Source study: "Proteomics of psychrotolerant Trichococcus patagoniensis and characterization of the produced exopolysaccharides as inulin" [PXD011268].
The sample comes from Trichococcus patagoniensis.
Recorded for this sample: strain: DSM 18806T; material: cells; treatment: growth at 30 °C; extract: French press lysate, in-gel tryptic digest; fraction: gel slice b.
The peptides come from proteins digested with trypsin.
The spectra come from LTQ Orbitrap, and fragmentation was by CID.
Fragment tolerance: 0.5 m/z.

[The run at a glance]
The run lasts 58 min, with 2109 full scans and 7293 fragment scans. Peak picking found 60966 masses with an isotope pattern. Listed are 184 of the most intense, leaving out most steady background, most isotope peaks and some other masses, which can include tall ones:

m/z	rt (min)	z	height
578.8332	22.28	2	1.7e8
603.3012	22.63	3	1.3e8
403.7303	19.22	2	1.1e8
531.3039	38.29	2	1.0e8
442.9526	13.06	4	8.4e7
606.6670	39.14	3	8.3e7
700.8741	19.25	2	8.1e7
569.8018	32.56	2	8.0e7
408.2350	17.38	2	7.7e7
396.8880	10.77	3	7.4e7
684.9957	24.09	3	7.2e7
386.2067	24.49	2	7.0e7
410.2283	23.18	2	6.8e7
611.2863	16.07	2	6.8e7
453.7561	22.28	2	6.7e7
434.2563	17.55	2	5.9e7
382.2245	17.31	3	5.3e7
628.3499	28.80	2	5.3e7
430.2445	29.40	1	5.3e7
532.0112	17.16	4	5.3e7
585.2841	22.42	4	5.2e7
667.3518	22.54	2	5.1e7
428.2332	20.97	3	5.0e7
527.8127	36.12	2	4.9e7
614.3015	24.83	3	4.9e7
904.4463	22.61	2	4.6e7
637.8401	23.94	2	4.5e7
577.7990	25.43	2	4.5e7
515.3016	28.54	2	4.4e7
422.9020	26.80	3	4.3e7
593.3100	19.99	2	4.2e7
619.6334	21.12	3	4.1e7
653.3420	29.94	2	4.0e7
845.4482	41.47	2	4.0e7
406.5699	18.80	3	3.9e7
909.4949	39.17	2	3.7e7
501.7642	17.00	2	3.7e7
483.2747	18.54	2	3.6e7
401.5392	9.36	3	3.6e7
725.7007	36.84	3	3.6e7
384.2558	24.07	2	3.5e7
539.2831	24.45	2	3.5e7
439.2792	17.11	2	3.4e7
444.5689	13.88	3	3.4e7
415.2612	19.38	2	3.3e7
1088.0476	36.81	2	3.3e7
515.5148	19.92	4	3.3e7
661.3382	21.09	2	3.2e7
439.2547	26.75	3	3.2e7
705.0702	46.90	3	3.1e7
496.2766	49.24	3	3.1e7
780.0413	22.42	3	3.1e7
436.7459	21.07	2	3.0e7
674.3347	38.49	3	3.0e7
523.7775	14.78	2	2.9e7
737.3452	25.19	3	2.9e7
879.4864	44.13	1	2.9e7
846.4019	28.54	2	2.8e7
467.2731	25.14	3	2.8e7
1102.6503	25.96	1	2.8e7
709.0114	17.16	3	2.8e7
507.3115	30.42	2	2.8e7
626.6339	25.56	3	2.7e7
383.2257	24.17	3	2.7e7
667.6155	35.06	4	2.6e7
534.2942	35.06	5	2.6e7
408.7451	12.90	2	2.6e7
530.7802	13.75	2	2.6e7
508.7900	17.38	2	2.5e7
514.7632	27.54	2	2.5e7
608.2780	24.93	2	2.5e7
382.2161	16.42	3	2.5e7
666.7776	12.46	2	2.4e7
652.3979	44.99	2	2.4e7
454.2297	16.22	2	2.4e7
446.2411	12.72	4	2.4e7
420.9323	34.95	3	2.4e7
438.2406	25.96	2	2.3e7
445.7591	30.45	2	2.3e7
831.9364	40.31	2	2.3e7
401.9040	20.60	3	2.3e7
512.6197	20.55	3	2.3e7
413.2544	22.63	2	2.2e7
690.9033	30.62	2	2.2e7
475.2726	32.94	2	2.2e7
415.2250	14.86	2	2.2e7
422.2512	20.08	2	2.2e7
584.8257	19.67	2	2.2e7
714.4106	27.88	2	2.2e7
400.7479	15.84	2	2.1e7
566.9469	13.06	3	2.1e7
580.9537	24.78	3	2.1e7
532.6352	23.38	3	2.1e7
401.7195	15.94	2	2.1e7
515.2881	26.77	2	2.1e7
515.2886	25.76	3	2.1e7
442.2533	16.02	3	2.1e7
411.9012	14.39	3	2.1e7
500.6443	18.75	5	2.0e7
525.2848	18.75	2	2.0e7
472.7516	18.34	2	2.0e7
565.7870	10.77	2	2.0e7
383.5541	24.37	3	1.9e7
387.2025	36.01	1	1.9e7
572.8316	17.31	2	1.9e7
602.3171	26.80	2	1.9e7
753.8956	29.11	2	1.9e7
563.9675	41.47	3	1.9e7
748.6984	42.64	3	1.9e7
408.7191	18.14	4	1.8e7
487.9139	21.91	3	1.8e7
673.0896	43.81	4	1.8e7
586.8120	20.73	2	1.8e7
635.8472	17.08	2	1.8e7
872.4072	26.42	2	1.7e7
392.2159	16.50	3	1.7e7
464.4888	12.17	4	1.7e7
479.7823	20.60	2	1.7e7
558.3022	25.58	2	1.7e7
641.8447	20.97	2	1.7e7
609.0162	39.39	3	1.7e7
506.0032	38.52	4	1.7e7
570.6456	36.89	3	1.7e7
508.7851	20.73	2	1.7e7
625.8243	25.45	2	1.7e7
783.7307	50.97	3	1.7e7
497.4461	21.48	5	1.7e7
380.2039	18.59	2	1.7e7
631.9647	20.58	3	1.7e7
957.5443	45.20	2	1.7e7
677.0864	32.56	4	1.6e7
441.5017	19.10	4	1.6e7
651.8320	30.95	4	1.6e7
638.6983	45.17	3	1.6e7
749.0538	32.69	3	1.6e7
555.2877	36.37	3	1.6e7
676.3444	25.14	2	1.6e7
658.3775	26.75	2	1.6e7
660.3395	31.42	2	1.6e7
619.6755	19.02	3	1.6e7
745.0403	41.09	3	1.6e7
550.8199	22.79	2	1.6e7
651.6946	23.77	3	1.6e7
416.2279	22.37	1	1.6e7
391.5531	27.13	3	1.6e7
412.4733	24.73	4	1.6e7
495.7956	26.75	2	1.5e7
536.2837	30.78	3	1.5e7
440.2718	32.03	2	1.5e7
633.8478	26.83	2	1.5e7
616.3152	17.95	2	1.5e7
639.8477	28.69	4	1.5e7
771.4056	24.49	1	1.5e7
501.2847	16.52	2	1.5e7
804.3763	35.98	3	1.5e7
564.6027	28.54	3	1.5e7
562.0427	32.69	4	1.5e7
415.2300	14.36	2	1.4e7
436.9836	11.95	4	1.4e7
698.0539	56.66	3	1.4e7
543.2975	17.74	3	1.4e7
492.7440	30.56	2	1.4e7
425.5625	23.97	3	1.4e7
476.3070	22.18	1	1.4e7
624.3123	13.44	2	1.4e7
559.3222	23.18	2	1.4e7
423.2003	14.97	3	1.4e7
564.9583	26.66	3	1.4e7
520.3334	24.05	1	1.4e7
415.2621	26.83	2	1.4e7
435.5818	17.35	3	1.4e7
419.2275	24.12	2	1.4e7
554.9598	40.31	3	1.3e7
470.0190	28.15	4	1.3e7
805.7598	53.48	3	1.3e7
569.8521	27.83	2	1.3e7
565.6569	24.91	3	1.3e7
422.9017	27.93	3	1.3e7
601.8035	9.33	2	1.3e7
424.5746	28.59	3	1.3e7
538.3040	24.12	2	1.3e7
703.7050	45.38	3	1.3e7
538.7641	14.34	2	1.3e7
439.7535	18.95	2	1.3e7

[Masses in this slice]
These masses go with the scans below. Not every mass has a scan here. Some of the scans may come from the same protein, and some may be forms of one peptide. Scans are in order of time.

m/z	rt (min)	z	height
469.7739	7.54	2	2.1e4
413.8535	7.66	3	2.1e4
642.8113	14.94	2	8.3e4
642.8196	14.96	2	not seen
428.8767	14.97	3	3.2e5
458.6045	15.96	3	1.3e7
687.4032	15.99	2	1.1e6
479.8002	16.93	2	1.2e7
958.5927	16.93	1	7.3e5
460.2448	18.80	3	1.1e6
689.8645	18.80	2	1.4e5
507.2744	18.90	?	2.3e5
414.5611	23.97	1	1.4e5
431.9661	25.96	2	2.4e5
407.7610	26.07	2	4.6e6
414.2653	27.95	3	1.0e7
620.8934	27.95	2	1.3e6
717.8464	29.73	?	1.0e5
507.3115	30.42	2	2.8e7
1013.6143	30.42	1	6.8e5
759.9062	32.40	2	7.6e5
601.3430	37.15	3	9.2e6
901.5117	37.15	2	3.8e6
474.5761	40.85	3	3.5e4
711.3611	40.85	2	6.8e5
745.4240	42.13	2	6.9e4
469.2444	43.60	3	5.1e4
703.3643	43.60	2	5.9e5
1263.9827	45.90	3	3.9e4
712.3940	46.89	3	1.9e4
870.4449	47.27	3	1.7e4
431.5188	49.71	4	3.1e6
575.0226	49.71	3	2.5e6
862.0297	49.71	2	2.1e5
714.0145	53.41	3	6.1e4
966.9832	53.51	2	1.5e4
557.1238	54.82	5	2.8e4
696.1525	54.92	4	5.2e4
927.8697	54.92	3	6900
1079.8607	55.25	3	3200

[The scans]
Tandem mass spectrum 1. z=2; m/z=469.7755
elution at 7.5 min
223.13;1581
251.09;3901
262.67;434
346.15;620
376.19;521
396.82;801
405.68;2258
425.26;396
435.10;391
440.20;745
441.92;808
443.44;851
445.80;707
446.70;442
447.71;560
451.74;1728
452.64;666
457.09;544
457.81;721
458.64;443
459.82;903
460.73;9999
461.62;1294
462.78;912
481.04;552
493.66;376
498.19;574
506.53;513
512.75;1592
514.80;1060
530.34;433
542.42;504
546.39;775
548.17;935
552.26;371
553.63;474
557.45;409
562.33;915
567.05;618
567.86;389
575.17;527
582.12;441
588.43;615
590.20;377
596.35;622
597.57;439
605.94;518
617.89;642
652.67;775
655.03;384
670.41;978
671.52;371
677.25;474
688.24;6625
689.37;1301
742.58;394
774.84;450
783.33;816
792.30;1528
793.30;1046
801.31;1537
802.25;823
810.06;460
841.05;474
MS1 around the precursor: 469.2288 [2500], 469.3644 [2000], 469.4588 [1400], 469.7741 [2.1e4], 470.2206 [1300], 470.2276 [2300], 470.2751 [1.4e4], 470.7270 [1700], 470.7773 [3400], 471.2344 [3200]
Matched peaks: 223.13 [a2]; 251.09 [b2]; 346.15 [b3-H2O]; 396.82 [b7 2+]; 460.73 [p-H2O 2+]; 575.17 [y5]; 677.25 [b6]; 688.24 [y6]; 689.37 [y6 isotope]; 783.33 [y7-H2O]; 792.30 [b7]; 801.31 [y7]; 802.25 [y7 isotope]
Proposed peptides:
#1 HLLNKADK (prob. 99%)

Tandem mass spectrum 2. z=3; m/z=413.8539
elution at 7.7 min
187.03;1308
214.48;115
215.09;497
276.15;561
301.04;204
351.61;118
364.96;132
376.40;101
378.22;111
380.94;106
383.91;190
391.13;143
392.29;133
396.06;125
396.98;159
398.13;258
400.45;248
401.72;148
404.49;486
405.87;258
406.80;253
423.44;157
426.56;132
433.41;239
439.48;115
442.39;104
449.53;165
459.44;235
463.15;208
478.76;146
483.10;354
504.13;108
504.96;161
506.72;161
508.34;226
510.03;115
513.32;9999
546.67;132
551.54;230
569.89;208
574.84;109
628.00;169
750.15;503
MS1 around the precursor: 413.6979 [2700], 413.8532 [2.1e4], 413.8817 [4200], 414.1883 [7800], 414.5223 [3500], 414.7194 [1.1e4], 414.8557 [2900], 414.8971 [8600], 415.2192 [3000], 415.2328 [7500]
Matched peaks: 187.03 [a2]; 215.09 [b2]; 276.15 [y2]; 433.41 [y7 2+]; 513.32 [y8 2+]; 569.89 [y9 2+]
Proposed peptides:
#1 TIC[Carbamidomethyl]KDC[Carbamidomethyl]ADTR (prob. 99%)

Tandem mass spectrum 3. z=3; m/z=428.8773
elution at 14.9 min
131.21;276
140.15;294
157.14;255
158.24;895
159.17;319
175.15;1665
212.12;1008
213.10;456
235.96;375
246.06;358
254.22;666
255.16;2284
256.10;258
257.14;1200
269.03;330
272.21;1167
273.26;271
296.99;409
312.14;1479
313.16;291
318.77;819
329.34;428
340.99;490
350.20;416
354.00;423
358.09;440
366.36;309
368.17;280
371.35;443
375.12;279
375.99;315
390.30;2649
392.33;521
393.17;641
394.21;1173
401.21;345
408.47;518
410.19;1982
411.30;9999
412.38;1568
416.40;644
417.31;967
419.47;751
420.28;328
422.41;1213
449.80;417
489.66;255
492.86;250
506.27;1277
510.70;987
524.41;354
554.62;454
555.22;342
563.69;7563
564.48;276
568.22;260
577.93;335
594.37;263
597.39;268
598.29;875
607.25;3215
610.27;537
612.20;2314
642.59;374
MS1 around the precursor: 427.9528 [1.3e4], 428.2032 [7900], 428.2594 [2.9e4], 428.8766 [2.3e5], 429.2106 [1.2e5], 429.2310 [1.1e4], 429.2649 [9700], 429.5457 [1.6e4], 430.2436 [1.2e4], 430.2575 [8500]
Matched peaks: 175.15 [y1]; 246.06 [a3]; 506.27 [y8 2+ or b5-H2O]; 563.69 [y9 2+]; 607.25 [y10 2+]
Proposed peptides:
#1 ASDIHLDQTER (prob. 98%)

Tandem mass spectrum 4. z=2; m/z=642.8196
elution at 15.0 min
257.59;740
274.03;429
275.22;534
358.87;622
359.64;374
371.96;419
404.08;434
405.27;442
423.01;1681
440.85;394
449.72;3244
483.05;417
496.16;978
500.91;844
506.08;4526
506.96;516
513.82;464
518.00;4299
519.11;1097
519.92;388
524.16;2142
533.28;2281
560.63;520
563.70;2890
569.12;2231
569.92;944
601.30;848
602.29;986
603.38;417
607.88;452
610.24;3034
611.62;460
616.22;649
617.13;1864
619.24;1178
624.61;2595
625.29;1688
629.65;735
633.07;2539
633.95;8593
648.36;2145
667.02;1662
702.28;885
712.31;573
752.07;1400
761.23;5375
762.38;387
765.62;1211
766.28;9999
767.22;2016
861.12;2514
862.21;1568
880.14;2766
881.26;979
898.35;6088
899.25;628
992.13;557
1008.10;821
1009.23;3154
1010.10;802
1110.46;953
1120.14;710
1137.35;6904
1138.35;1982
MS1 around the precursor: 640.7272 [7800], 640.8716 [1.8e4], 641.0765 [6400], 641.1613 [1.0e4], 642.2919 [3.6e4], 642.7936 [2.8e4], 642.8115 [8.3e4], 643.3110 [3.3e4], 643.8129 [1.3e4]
Matched peaks: 274.03 [b3]; 405.27 [y3]; 449.72 [y7 2+]; 496.16 [a5]; 506.08 [y8 2+ or b5-H2O]; 524.16 [b5]; 533.28 [y4]; 563.70 [y9 2+]; 619.24 [b6-H2O]; 633.95 [p-H2O 2+]; 648.36 [y5]; 761.23 [y6]; 762.38 [y6 isotope]; 898.35 [y7]; 899.25 [y7 isotope]; 1110.46 [b10]
Proposed peptides:
#1 ASDIHLDQTER (prob. 99%)

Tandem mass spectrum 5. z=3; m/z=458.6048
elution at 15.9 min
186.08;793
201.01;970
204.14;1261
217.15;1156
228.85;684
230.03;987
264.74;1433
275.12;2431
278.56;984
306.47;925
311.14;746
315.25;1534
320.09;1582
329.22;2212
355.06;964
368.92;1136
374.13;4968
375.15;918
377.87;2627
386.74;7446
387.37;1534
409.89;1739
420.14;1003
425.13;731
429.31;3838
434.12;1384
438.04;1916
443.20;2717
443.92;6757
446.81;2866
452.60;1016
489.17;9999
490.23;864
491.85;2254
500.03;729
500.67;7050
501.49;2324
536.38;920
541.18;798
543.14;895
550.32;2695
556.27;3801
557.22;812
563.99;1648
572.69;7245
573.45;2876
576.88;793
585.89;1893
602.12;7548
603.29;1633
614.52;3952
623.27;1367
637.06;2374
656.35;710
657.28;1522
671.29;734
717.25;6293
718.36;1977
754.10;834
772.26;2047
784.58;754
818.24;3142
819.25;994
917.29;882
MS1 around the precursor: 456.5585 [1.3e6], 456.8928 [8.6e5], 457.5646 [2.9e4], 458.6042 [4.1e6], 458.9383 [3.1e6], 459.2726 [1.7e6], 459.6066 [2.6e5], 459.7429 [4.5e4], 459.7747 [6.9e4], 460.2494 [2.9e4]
Matched peaks: 186.08 [y2-H2O]; 204.14 [y2]; 230.03 [b2]; 275.12 [y3]; 278.56 [b5 2+]; 320.09 [b6-H2O 2+]; 329.22 [b6 2+]; 374.13 [y4]; 375.15 [y4 isotope]; 386.74 [b7 2+]; 409.89 [y8 2+ or b12 3+]; 425.13 [y12 3+]; 434.12 [b8-H2O 2+]; 443.20 [b8 2+]; 452.60 [p-H2O 3+]; 489.17 [y5]; 490.23 [y5 isotope]; 491.85 [b9-H2O 2+]; 500.67 [b9 2+]; 541.18 [b10-H2O 2+]; 550.32 [b10 2+]; 556.27 [b5]; 557.22 [b5 isotope]; 572.69 [y11 2+]; 576.88 [b11-H2O 2+]; 585.89 [b11 2+]; 602.12 [y6]; 603.29 [y6 isotope]; 614.52 [b12 2+]; 637.06 [y12 2+]; 657.28 [b6]; 717.25 [y7]; 718.36 [y7 isotope]; 772.26 [b7]; 818.24 [y8]; 819.25 [y8 isotope]; 917.29 [y9]
Proposed peptides:
#1 TKKVVTDLDVAGK (prob. 99%)

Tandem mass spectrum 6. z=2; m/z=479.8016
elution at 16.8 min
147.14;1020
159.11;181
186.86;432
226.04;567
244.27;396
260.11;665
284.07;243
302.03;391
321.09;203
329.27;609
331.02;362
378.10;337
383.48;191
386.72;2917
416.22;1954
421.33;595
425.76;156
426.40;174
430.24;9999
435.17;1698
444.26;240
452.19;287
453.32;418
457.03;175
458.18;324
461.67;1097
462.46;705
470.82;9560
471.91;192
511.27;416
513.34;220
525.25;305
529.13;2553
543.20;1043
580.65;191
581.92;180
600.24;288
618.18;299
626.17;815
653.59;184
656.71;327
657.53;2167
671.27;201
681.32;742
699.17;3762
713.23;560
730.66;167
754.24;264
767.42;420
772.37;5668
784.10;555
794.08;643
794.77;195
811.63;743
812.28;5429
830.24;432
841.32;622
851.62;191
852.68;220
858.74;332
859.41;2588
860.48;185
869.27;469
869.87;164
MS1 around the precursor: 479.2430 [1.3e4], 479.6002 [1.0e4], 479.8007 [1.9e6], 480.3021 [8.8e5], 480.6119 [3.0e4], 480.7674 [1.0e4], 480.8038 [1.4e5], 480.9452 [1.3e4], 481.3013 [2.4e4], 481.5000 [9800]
Matched peaks: 147.14 [y1]; 186.86 [b2]; 260.11 [y2]; 284.07 [b3-H2O]; 302.03 [b3]; 329.27 [y6 2+]; 386.72 [y7 2+]; 416.22 [y4]; 430.24 [b4 or y8 2+]; 470.82 [p-H2O 2+]; 511.27 [y5-H2O]; 525.25 [b5-H2O]; 529.13 [y5]; 543.20 [b5]; 600.24 [b6]; 657.53 [y6]; 671.27 [a7]; 681.32 [b7-H2O]; 699.17 [b7]; 772.37 [y7]; 812.28 [b8]; 841.32 [y8-H2O]; 859.41 [y8]; 860.48 [y8 isotope]
Proposed peptides:
#1 VSDKIGVIK (prob. 99%)

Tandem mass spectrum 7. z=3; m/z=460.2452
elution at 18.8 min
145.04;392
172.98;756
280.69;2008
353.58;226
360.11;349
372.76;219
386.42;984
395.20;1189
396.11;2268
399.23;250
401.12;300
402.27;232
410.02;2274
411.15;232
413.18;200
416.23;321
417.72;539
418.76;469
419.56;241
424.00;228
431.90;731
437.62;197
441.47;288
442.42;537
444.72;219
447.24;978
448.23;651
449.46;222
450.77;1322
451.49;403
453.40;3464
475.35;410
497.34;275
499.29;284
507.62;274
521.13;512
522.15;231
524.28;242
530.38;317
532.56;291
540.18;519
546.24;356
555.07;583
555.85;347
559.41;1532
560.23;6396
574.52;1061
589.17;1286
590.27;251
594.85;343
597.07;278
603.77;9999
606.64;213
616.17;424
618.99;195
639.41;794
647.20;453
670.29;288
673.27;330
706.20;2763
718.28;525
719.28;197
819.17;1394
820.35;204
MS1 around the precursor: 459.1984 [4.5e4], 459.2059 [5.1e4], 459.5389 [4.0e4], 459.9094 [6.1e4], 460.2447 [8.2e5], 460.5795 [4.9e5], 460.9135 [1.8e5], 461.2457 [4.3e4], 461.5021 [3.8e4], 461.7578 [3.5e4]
Matched peaks: 145.04 [a2]; 172.98 [b2]; 280.69 [y5 2+]; 353.58 [b6 2+]; 410.02 [b7 2+]; 530.38 [y9 2+]; 560.23 [y5]; 603.77 [y10 2+]; 639.41 [y11 2+]; 673.27 [y6]; 706.20 [b6]
Proposed peptides:
#1 TAFKEEIPNTTK (prob. 98%)

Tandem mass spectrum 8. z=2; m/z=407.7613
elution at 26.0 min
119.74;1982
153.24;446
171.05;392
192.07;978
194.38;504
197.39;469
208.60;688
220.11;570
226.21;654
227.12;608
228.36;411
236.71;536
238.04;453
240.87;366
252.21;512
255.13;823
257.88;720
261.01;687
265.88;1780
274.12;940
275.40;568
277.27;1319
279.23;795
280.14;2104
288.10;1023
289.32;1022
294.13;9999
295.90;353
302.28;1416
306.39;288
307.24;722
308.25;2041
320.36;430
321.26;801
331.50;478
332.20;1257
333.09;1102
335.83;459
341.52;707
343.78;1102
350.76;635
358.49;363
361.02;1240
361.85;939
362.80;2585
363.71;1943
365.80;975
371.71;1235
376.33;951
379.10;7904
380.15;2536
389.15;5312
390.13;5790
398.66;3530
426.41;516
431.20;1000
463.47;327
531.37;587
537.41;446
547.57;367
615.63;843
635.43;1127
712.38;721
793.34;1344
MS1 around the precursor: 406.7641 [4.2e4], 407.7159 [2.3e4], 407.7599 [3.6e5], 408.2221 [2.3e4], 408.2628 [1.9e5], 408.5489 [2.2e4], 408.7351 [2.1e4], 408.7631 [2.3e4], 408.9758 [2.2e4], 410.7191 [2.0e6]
Matched peaks: nothing assigned
Proposed peptides: no peptide assigned

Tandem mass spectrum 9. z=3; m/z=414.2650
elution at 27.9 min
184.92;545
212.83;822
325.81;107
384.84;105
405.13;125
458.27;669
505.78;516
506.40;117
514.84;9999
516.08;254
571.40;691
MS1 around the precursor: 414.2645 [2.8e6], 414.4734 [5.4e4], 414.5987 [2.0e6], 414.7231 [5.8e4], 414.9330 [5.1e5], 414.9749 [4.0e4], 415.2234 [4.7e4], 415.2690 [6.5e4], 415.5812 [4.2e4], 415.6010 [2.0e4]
Matched peaks: 212.83 [b2]; 458.27 [y8 2+]; 505.78 [y9-H2O 2+]; 514.84 [y9 2+]; 571.40 [y10 2+]
Proposed peptides:
#1 VILFSHLGKVK (prob. 90%)

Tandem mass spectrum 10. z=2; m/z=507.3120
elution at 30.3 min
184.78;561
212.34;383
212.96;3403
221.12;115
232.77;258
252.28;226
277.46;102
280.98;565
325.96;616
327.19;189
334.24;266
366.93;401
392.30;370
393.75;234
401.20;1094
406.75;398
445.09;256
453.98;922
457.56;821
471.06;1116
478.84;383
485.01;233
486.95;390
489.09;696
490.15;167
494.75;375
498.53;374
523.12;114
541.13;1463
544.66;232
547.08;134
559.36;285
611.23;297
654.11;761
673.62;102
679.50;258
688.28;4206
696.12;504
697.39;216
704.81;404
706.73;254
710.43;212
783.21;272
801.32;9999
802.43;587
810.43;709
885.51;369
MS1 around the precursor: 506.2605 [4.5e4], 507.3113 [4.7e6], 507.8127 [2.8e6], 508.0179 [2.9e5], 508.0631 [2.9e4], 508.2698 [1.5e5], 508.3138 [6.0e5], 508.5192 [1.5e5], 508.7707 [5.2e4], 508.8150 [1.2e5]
Relative to scan 9, this peptide measures about 227.16 Da lighter. Recurring here: that scan's b2. Shifted by that mass, divided by the ion's charge: scan 9's y9 2+ to 401.20 (y7 2+ here), y10 2+ to 457.56 (y8 2+ here).
Matched peaks: 212.96 [b2]; 325.96 [b3]; 401.20 [y7 2+]; 453.98 [y4]; 457.56 [y8 2+]; 523.12 [y5-H2O]; 541.13 [y5]; 688.28 [y6]; 697.39 [b6]; 783.21 [y7-H2O]; 801.32 [y7]; 802.43 [y7 isotope]; 810.43 [b7]
Proposed peptides:
#1 VILFSHLGK (prob. 99%)

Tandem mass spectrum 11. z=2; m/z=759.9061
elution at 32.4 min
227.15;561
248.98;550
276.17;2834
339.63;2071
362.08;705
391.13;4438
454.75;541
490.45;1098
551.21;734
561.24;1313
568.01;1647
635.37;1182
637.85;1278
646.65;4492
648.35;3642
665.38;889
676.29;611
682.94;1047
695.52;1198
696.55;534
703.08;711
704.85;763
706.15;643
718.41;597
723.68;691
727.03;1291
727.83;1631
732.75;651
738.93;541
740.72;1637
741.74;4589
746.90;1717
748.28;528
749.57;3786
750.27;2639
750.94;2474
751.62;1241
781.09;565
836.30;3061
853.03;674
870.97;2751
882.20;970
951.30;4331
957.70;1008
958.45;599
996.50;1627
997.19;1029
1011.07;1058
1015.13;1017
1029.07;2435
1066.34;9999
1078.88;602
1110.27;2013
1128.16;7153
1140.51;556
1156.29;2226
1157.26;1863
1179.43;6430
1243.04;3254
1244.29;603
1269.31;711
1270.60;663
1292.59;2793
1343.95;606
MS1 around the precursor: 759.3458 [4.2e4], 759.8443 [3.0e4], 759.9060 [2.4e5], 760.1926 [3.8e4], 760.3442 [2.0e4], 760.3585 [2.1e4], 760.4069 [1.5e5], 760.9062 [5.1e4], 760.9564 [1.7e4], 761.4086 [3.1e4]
Matched peaks: 227.15 [b2]; 276.17 [y2]; 391.13 [y3]; 551.21 [b5-NH3]; 561.24 [y5]; 637.85 [y12-H2O 2+]; 646.65 [y12 2+]; 648.35 [y6]; 665.38 [b6-H2O]; 749.57 [y7]; 750.94 [p-H2O 2+]; 751.62 [p-NH3 2+]; 836.30 [y8]; 951.30 [y9]; 1066.34 [y10]; 1179.43 [y11]; 1292.59 [y12]
Proposed peptides:
#1 ILILDDSTSAVDTR (prob. 99%)

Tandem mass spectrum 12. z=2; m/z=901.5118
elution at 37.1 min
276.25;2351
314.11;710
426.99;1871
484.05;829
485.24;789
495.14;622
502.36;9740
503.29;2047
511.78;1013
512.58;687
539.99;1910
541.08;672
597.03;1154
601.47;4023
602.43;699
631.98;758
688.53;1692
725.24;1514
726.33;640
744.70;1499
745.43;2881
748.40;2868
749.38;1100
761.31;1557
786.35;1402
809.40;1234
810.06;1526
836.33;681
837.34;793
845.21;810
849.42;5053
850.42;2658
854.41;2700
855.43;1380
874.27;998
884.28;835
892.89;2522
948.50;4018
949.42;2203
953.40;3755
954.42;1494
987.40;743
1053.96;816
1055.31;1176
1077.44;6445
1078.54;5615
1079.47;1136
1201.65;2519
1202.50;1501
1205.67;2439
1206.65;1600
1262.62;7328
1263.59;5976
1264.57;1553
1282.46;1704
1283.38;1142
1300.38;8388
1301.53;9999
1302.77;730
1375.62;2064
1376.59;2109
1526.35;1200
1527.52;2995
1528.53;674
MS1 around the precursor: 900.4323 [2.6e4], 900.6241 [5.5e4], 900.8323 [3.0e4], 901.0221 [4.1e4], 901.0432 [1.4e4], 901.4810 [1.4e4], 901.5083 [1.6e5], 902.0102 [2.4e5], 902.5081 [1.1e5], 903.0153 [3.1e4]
Matched peaks: 276.25 [y2]; 314.11 [b3]; 426.99 [b4]; 502.36 [y4]; 503.29 [y4 isotope]; 601.47 [y5 or b11 2+]; 631.98 [y11 2+]; 688.53 [y12 2+]; 725.24 [b7]; 726.33 [b7 isotope]; 748.40 [y6]; 749.38 [y6 isotope]; 809.40 [y14 2+]; 837.34 [b8-NH3]; 845.21 [y15 2+]; 849.42 [y7]; 850.42 [y7 isotope]; 854.41 [b8]; 855.43 [b8 isotope]; 948.50 [y8]; 949.42 [y8 isotope]; 953.40 [b9]; 954.42 [b9 isotope]; 1077.44 [y9]; 1201.65 [b11]; 1202.50 [b11 isotope]; 1205.67 [y10]; 1206.65 [y10 isotope]; 1262.62 [y11]; 1263.59 [y11 isotope]; 1375.62 [y12]; 1376.59 [y12 isotope]
Proposed peptides:
#1 LAELLGKEVTFVPETR (prob. 99%)

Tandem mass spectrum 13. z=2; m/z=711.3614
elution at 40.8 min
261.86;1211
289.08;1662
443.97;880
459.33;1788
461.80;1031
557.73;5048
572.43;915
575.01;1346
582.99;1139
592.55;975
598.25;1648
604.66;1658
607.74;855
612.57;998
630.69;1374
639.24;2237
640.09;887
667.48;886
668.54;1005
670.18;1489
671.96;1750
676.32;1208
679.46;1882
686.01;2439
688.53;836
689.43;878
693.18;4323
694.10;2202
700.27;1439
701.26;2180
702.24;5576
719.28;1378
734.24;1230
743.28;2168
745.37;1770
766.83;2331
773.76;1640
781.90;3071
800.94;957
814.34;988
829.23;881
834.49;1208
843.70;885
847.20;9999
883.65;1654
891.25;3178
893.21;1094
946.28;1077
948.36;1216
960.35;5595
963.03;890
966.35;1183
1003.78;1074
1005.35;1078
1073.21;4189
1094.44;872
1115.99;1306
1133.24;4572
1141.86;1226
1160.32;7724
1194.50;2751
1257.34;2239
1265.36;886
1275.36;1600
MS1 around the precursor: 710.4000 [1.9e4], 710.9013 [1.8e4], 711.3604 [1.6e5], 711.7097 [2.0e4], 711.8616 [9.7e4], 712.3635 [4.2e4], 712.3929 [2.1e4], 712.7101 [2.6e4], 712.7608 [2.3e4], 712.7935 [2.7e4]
Matched peaks: 261.86 [b2]; 289.08 [y3]; 443.97 [b4-H2O]; 459.33 [y5]; 461.80 [b4]; 575.01 [b5]; 702.24 [p-H2O 2+]; 719.28 [y7]; 829.23 [y8-H2O]; 847.20 [y8]; 946.28 [b8-NH3]; 960.35 [y9]; 963.03 [b8]; 1073.21 [y10]; 1133.24 [b10]; 1160.32 [y11]; 1257.34 [b12-H2O or y12-NH3]; 1275.36 [b12]
Proposed peptides:
#1 M[Oxidation]NSLLQEMGIAAK (prob. 99%)

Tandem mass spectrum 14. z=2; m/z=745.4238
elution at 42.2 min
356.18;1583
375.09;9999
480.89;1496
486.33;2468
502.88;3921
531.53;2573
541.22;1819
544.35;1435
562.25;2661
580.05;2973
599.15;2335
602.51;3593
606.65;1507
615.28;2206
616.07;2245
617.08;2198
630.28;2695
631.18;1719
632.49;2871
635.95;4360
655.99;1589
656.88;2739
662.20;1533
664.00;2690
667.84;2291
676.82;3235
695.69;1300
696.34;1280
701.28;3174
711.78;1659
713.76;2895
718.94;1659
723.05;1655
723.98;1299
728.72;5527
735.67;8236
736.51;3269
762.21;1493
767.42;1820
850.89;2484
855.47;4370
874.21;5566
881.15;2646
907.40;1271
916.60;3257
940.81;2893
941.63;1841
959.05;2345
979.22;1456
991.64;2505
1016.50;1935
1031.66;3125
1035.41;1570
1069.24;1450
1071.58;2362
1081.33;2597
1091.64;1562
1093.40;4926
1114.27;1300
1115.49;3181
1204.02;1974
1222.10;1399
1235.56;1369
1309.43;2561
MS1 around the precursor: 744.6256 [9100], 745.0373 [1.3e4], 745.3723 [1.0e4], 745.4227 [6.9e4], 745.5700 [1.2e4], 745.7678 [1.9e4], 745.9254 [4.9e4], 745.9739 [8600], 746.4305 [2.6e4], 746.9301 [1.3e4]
Matched peaks: 375.09 [y3 or b3]; 599.15 [b5-NH3]; 615.28 [y11 2+ or y6-NH3]; 616.07 [b5]; 874.21 [y8]; 1016.50 [b9]; 1115.49 [y10]
Proposed peptides:
#1 IFNQLLETGVSLR (prob. 99%)

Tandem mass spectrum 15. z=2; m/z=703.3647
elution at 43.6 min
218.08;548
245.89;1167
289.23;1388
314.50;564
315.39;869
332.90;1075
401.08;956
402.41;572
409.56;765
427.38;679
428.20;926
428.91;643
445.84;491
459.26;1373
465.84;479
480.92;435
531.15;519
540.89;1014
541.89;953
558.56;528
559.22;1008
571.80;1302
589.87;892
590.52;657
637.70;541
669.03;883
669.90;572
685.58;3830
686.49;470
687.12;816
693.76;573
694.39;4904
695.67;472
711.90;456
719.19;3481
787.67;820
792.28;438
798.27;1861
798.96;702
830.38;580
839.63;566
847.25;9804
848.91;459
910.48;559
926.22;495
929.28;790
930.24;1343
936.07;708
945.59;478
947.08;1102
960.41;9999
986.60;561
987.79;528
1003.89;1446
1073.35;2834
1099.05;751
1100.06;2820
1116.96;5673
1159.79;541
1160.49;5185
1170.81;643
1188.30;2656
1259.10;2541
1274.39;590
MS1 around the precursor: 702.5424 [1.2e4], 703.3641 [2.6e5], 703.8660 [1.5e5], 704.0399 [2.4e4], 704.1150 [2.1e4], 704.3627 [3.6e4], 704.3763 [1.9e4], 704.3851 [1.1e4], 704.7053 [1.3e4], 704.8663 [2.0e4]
Against scan 13, the neutral mass is about 15.99 Da lighter. The peaks in common include scan 13's y3, y5, y7, y8, y9, y10 and y11. Moved by the same mass: that scan's b2 to 245.89, b4 to 445.84, b5 to 559.22, b8 to 947.08.
Matched peaks: 218.08 [y2]; 245.89 [b2]; 289.23 [y3]; 332.90 [b3]; 428.20 [b4-H2O]; 428.91 [b4-NH3]; 445.84 [b4]; 459.26 [y5]; 531.15 [a5]; 559.22 [b5]; 571.80 [y11-H2O 2+]; 589.87 [y6]; 637.70 [y12 2+]; 669.03 [b6-H2O]; 687.12 [b6]; 694.39 [p-H2O 2+]; 719.19 [y7]; 798.27 [b7-H2O]; 830.38 [y8-NH3]; 847.25 [y8]; 929.28 [b8-H2O]; 930.24 [b8-NH3]; 947.08 [b8]; 960.41 [y9]; 1073.35 [y10]; 1160.49 [y11]; 1188.30 [b11]; 1274.39 [y12]
Proposed peptides:
#1 MNSLLQEMGIAAK (prob. 99%)

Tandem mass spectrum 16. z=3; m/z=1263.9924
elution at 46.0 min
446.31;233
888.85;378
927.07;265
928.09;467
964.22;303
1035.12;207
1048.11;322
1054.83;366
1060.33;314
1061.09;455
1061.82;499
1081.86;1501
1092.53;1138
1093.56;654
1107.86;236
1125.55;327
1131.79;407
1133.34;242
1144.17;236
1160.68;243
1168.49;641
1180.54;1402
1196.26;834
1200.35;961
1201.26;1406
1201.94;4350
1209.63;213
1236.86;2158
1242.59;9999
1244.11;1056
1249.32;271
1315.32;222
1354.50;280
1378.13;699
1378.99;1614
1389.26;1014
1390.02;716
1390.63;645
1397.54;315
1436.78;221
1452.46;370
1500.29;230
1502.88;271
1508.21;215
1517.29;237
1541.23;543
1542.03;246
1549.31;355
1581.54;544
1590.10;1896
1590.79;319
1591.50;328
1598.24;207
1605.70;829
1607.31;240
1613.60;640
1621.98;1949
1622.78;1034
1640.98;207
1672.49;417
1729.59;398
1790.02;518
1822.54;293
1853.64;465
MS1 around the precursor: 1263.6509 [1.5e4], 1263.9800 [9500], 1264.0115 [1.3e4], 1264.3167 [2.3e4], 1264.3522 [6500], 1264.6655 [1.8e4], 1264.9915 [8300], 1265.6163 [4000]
Matched peaks: 446.31 [y4]; 1081.86 [y29 3+]; 1092.53 [y19 2+]; 1144.17 [b21 2+]; 1200.35 [b22 2+]; 1201.94 [y32 3+]; 1378.13 [y25 2+]; 1502.88 [y13]; 1605.70 [b15]; 1621.98 [y29 2+]; 1672.49 [b30 2+]; 1729.59 [b31 2+]
Proposed peptides:
#1 ADFNVPM[Oxidation]KDGAITNDNRIVQALPTINYLIENNAK selected as M+1 (prob. 70%)
#2 something unlisted (prob. 30%)

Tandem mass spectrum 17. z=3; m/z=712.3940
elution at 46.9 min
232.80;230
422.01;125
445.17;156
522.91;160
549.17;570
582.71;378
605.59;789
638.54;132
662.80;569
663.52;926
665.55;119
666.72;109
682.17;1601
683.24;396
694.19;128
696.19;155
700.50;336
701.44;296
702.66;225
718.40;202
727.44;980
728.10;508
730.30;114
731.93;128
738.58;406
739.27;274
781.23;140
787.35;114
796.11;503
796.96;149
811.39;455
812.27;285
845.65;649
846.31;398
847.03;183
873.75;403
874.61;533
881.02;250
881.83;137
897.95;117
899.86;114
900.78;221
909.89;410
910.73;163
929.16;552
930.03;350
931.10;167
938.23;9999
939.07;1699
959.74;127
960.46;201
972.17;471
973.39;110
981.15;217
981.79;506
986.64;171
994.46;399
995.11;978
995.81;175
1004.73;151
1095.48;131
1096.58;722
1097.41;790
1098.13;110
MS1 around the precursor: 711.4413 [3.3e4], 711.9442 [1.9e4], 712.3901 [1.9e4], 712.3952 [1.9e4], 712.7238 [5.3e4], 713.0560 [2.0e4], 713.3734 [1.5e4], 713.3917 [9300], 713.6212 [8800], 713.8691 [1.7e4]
Matched peaks: 662.80 [y13 2+]; 663.52 [y20 3+]; 682.17 [b7]; 683.24 [b7 isotope]; 727.44 [y14 2+]; 881.02 [y17 2+]; 938.23 [y19 2+]; 994.46 [y20 2+]; 995.11 [b20 2+]
Proposed peptides:
#1 FIGGAVDEPVRPFVAILGGAK and a sodium ion in place of a proton (+21.982 Da), position not fixed by the fragments (prob. 90%)

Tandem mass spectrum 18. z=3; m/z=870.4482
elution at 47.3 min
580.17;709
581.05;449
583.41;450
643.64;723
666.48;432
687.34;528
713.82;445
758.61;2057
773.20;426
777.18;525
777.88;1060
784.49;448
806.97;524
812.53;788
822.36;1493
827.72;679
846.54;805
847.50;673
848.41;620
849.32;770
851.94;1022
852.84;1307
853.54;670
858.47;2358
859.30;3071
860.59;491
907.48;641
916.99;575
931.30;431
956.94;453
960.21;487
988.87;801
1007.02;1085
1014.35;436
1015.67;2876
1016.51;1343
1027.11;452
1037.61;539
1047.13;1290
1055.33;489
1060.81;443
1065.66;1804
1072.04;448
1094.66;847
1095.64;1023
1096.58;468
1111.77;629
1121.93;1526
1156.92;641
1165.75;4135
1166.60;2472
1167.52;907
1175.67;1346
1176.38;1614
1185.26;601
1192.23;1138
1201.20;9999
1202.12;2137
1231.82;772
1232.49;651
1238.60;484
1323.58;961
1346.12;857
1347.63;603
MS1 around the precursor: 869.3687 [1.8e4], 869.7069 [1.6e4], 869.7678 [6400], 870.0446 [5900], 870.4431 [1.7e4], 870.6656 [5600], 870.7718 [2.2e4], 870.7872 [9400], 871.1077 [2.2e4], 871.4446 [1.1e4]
Matched peaks: 758.61 [b16 2+]; 860.59 [b18 2+]; 916.99 [b19 2+]; 1015.67 [y19 2+]; 1037.61 [y8]; 1047.13 [b21 2+]; 1094.66 [y9]; 1165.75 [y10]; 1166.60 [y10 isotope]; 1175.67 [b23 2+]; 1192.23 [y23-H2O 2+]; 1201.20 [y23 2+]; 1323.58 [y12]
Proposed peptides:
#1 AHASNVGIASNLESAAGFLMEKEIK with a sodium ion in place of a proton (+21.982 Da); the site is not settled (prob. 90%)

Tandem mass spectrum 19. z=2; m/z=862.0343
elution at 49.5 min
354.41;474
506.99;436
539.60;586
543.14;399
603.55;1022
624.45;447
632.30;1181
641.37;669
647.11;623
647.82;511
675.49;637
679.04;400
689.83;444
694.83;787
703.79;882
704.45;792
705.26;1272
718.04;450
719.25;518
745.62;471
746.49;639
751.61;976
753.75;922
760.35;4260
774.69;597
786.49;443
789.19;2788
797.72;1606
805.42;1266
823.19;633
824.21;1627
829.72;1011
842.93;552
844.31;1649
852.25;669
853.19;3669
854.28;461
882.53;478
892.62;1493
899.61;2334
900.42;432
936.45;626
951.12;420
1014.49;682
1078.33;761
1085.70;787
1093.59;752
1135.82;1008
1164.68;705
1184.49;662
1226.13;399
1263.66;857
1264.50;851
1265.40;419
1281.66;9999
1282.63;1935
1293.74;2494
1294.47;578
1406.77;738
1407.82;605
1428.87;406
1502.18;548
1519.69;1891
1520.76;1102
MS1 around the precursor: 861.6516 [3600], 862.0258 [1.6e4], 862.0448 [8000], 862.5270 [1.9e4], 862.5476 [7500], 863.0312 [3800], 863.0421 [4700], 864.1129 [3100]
Matched peaks: 632.30 [y12-H2O 2+]; 641.37 [y12 2+]; 703.79 [b13 2+]; 705.26 [y13 2+]; 760.35 [b14 2+]; 789.19 [b15 2+]; 805.42 [y15 2+]; 824.21 [b8]; 853.19 [p-H2O 2+]; 882.53 [y8-NH3]; 899.61 [y8]; 900.42 [y8 isotope]; 1014.49 [y9]; 1085.70 [y10]; 1093.59 [b10]; 1164.68 [b11]; 1184.49 [y11]; 1263.66 [y12-H2O]; 1264.50 [y12-H2O isotope]; 1281.66 [y12]; 1282.63 [y12 isotope]; 1293.74 [b12]; 1406.77 [b13]; 1407.82 [b13 isotope]; 1519.69 [b14]; 1520.76 [b14 isotope]
Proposed peptides:
#1 LSLKPVADRLAELLGK (prob. 99%)

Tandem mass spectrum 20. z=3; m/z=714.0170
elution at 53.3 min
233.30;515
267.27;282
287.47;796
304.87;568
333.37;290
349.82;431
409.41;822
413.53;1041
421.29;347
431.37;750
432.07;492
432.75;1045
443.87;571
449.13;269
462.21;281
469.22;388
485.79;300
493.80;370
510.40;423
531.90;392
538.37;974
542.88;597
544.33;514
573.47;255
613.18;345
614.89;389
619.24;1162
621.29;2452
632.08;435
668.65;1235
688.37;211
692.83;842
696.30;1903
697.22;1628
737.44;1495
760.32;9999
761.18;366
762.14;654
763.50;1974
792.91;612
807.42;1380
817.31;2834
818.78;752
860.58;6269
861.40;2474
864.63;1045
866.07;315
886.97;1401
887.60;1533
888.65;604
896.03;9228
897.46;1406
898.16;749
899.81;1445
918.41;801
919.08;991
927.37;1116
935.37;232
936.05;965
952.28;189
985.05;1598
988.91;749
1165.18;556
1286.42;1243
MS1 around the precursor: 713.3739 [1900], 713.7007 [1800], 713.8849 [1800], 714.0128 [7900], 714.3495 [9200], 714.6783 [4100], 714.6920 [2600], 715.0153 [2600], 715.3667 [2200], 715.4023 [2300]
Matched peaks: 421.29 [b3]; 485.79 [y9-H2O 2+]; 544.33 [y10 2+]; 621.29 [b5]; 688.37 [y6]; 760.32 [y14 2+]; 817.31 [y15 2+]; 860.58 [y16 2+]; 886.97 [y17-H2O 2+]; 896.03 [y17 2+]; 988.91 [y18 2+]
Proposed peptides:
#1 YWASLGDLFVNDAFGTAHR (prob. 90%)

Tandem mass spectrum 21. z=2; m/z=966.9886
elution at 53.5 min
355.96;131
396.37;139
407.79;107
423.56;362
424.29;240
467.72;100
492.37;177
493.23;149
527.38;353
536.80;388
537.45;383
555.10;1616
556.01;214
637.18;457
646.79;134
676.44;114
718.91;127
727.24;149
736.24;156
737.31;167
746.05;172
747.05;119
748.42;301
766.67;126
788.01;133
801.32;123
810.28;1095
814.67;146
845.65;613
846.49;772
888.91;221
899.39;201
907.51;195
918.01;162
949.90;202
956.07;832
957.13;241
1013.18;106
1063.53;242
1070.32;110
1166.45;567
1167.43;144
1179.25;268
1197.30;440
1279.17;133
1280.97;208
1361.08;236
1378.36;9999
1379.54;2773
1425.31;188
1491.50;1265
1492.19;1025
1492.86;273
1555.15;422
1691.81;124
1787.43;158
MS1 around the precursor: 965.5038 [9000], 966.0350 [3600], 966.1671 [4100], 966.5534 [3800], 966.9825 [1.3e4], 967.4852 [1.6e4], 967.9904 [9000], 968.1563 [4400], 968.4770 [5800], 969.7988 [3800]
Matched peaks: 555.10 [b5]; 556.01 [b5 isotope]; 637.18 [y5]; 810.28 [y14 2+]; 845.65 [y15 2+]; 899.39 [y7]; 956.07 [y8]; 957.13 [y8 isotope]; 1166.45 [y10]; 1167.43 [y10 isotope]; 1179.25 [b11-H2O]; 1197.30 [b11]; 1378.36 [y12]; 1379.54 [y12 isotope]; 1491.50 [y13]
Proposed peptides:
#1 EIAQLPDPIGYVEEMTK (prob. 99%)

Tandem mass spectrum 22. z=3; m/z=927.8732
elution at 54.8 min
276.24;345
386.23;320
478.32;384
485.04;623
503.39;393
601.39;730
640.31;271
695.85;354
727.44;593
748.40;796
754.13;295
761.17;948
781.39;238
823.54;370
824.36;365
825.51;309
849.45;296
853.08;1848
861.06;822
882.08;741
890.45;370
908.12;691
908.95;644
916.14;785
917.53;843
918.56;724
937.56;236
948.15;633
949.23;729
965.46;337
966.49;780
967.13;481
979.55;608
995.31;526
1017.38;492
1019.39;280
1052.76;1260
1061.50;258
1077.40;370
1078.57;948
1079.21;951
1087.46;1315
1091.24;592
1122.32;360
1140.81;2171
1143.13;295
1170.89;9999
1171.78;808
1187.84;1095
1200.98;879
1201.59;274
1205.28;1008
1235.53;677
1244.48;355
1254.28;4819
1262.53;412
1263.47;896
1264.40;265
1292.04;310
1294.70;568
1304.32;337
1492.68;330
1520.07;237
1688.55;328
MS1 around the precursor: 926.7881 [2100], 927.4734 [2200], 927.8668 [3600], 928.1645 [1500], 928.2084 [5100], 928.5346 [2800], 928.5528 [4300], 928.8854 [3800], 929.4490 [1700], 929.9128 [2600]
Against scan 12, this peptide measures about 979.59 Da heavier. Shared peaks include that scan's y2, y6, y7, y9 and y11.
Matched peaks: 276.24 [y2]; 601.39 [y5]; 748.40 [y6]; 849.45 [y7]; 853.08 [b16 2+]; 861.06 [y23 3+]; 917.53 [b17 2+]; 967.13 [b18 2+]; 979.55 [y17 2+]; 1077.40 [y9]; 1091.24 [b20 2+]; 1122.32 [y20 2+]; 1140.81 [b21 2+]; 1170.89 [y21 2+]; 1187.84 [y10-H2O]; 1262.53 [y11]; 1304.32 [b24 2+]; 1520.07 [b14]
Proposed peptides:
#1 LSLKPVADRLAELLGKEVTFVPETR (prob. 99%)

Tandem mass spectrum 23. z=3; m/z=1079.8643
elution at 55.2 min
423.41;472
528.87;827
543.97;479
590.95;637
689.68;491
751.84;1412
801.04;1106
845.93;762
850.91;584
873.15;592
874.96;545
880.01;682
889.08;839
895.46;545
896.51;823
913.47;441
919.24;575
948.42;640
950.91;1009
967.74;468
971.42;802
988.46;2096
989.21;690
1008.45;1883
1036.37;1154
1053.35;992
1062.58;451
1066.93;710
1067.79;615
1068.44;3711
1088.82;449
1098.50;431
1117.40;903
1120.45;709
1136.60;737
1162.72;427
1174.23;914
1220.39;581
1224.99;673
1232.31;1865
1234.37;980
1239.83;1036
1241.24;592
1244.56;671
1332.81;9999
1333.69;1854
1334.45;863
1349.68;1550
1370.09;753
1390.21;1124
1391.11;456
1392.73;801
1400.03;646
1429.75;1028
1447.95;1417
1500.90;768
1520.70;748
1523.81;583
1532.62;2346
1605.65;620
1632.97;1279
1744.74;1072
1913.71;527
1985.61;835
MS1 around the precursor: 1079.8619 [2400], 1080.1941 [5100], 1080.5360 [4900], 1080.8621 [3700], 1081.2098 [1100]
Matched peaks: 895.46 [b8-H2O]; 913.47 [b8]; 971.42 [y9-NH3]; 988.46 [y9]; 989.21 [y18 2+]; 1098.50 [b10]; 1234.37 [y11]; 1244.56 [b11-NH3]; 1332.81 [y24 2+]; 1390.21 [y25 2+]; 1429.75 [b12-H2O]; 1500.90 [b13-H2O]; 1532.62 [b28 2+]; 1605.65 [b14]; 1632.97 [y15]
Proposed peptides:
#1 ESKNDPELGKYWASLGDLFVNDAFGTAHR (prob. 90%)

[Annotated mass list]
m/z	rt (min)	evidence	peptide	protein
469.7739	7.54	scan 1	HLLNKADK	pgk
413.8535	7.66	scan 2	TIC[Carbamidomethyl]KDC[Carbamidomethyl]ADTR	Type IV pilus assembly protein PilB (A0A2T5IQA5)
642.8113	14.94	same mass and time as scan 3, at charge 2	ASDIHLDQTER	Type IV pilus assembly protein PilB (A0A2T5IQA5)
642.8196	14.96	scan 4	ASDIHLDQTER	Type IV pilus assembly protein PilB (A0A2T5IQA5)
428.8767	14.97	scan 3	ASDIHLDQTER	Type IV pilus assembly protein PilB (A0A2T5IQA5)
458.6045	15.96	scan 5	TKKVVTDLDVAGK	pgk
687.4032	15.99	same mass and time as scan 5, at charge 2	TKKVVTDLDVAGK	pgk
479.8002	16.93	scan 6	VSDKIGVIK	pgk
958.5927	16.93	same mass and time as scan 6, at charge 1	VSDKIGVIK	pgk
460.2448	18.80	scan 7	TAFKEEIPNTTK	ATP-binding cassette subfamily B protein (A0A2T5IPT7)
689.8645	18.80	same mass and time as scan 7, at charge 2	TAFKEEIPNTTK	ATP-binding cassette subfamily B protein (A0A2T5IPT7)
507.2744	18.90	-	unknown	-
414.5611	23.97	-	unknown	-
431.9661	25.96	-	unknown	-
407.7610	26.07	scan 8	unknown	-
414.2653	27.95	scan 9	VILFSHLGKVK	pgk
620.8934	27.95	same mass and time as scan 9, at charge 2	VILFSHLGKVK	pgk
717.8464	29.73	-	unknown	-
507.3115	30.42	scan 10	VILFSHLGK	pgk
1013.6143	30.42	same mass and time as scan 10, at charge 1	VILFSHLGK	pgk
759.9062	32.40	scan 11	ILILDDSTSAVDTR	ATP-binding cassette subfamily B protein (A0A2T5IPT7)
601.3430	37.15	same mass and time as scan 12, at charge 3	LAELLGKEVTFVPETR	pgk
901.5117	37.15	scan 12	LAELLGKEVTFVPETR	pgk
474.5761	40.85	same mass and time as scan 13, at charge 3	M[Oxidation]NSLLQEMGIAAK	proA
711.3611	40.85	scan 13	M[Oxidation]NSLLQEMGIAAK	proA
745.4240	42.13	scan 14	IFNQLLETGVSLR	Type IV pilus assembly protein PilB (A0A2T5IQA5)
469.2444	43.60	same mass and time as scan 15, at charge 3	MNSLLQEMGIAAK	proA
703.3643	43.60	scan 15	MNSLLQEMGIAAK	proA
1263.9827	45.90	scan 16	ADFNVPM[Oxidation]KDGAITNDNRIVQALPTINYLIENNAK selected as M+1 (uncertain)	pgk, if the peptide is right
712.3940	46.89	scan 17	FIGGAVDEPVRPFVAILGGAK with a sodium ion in place of a proton (+21.982 Da); the site is not settled	pgk
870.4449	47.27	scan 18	AHASNVGIASNLESAAGFLMEKEIK + a sodium ion in place of a proton (+21.982 Da) (site open)	pgk
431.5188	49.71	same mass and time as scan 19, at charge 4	LSLKPVADRLAELLGK	pgk
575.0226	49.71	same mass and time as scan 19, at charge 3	LSLKPVADRLAELLGK	pgk
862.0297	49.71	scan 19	LSLKPVADRLAELLGK	pgk
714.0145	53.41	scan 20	YWASLGDLFVNDAFGTAHR	pgk
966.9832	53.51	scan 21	EIAQLPDPIGYVEEMTK	proA
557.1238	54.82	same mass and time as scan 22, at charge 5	LSLKPVADRLAELLGKEVTFVPETR	pgk
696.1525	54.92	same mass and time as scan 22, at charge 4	LSLKPVADRLAELLGKEVTFVPETR	pgk
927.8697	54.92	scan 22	LSLKPVADRLAELLGKEVTFVPETR	pgk
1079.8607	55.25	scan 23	ESKNDPELGKYWASLGDLFVNDAFGTAHR	pgk

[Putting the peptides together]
- Scans 1, 5, 6, 9, 10, 12, 17, 18, 19, 20, 22 and 23: 12 peptides of Phosphoglycerate kinase (pgk, A0A2T5IN96). These scans cover residues 2-14, 54-64, 72-96 and 128-219 of its 396 residues. Scan 16 may belong here too.
- Scans 2, 3, 4 and 14: 3 peptides of Type IV pilus assembly protein PilB (C8U37_102104, A0A2T5IQA5). These scans cover residues 162-185 and 431-440 of its 541 residues.
- Scans 7 and 11: 2 peptides of ATP-binding cassette subfamily B protein (C8U37_103189, A0A2T5IPT7). These scans cover residues 491-504 and 511-522 of its 579 residues.
- Scans 13, 15 and 21: 2 peptides of Gamma-glutamyl phosphate reductase (proA, A0A2T5IFT1). These scans cover residues 1-13 and 85-101 of its 416 residues.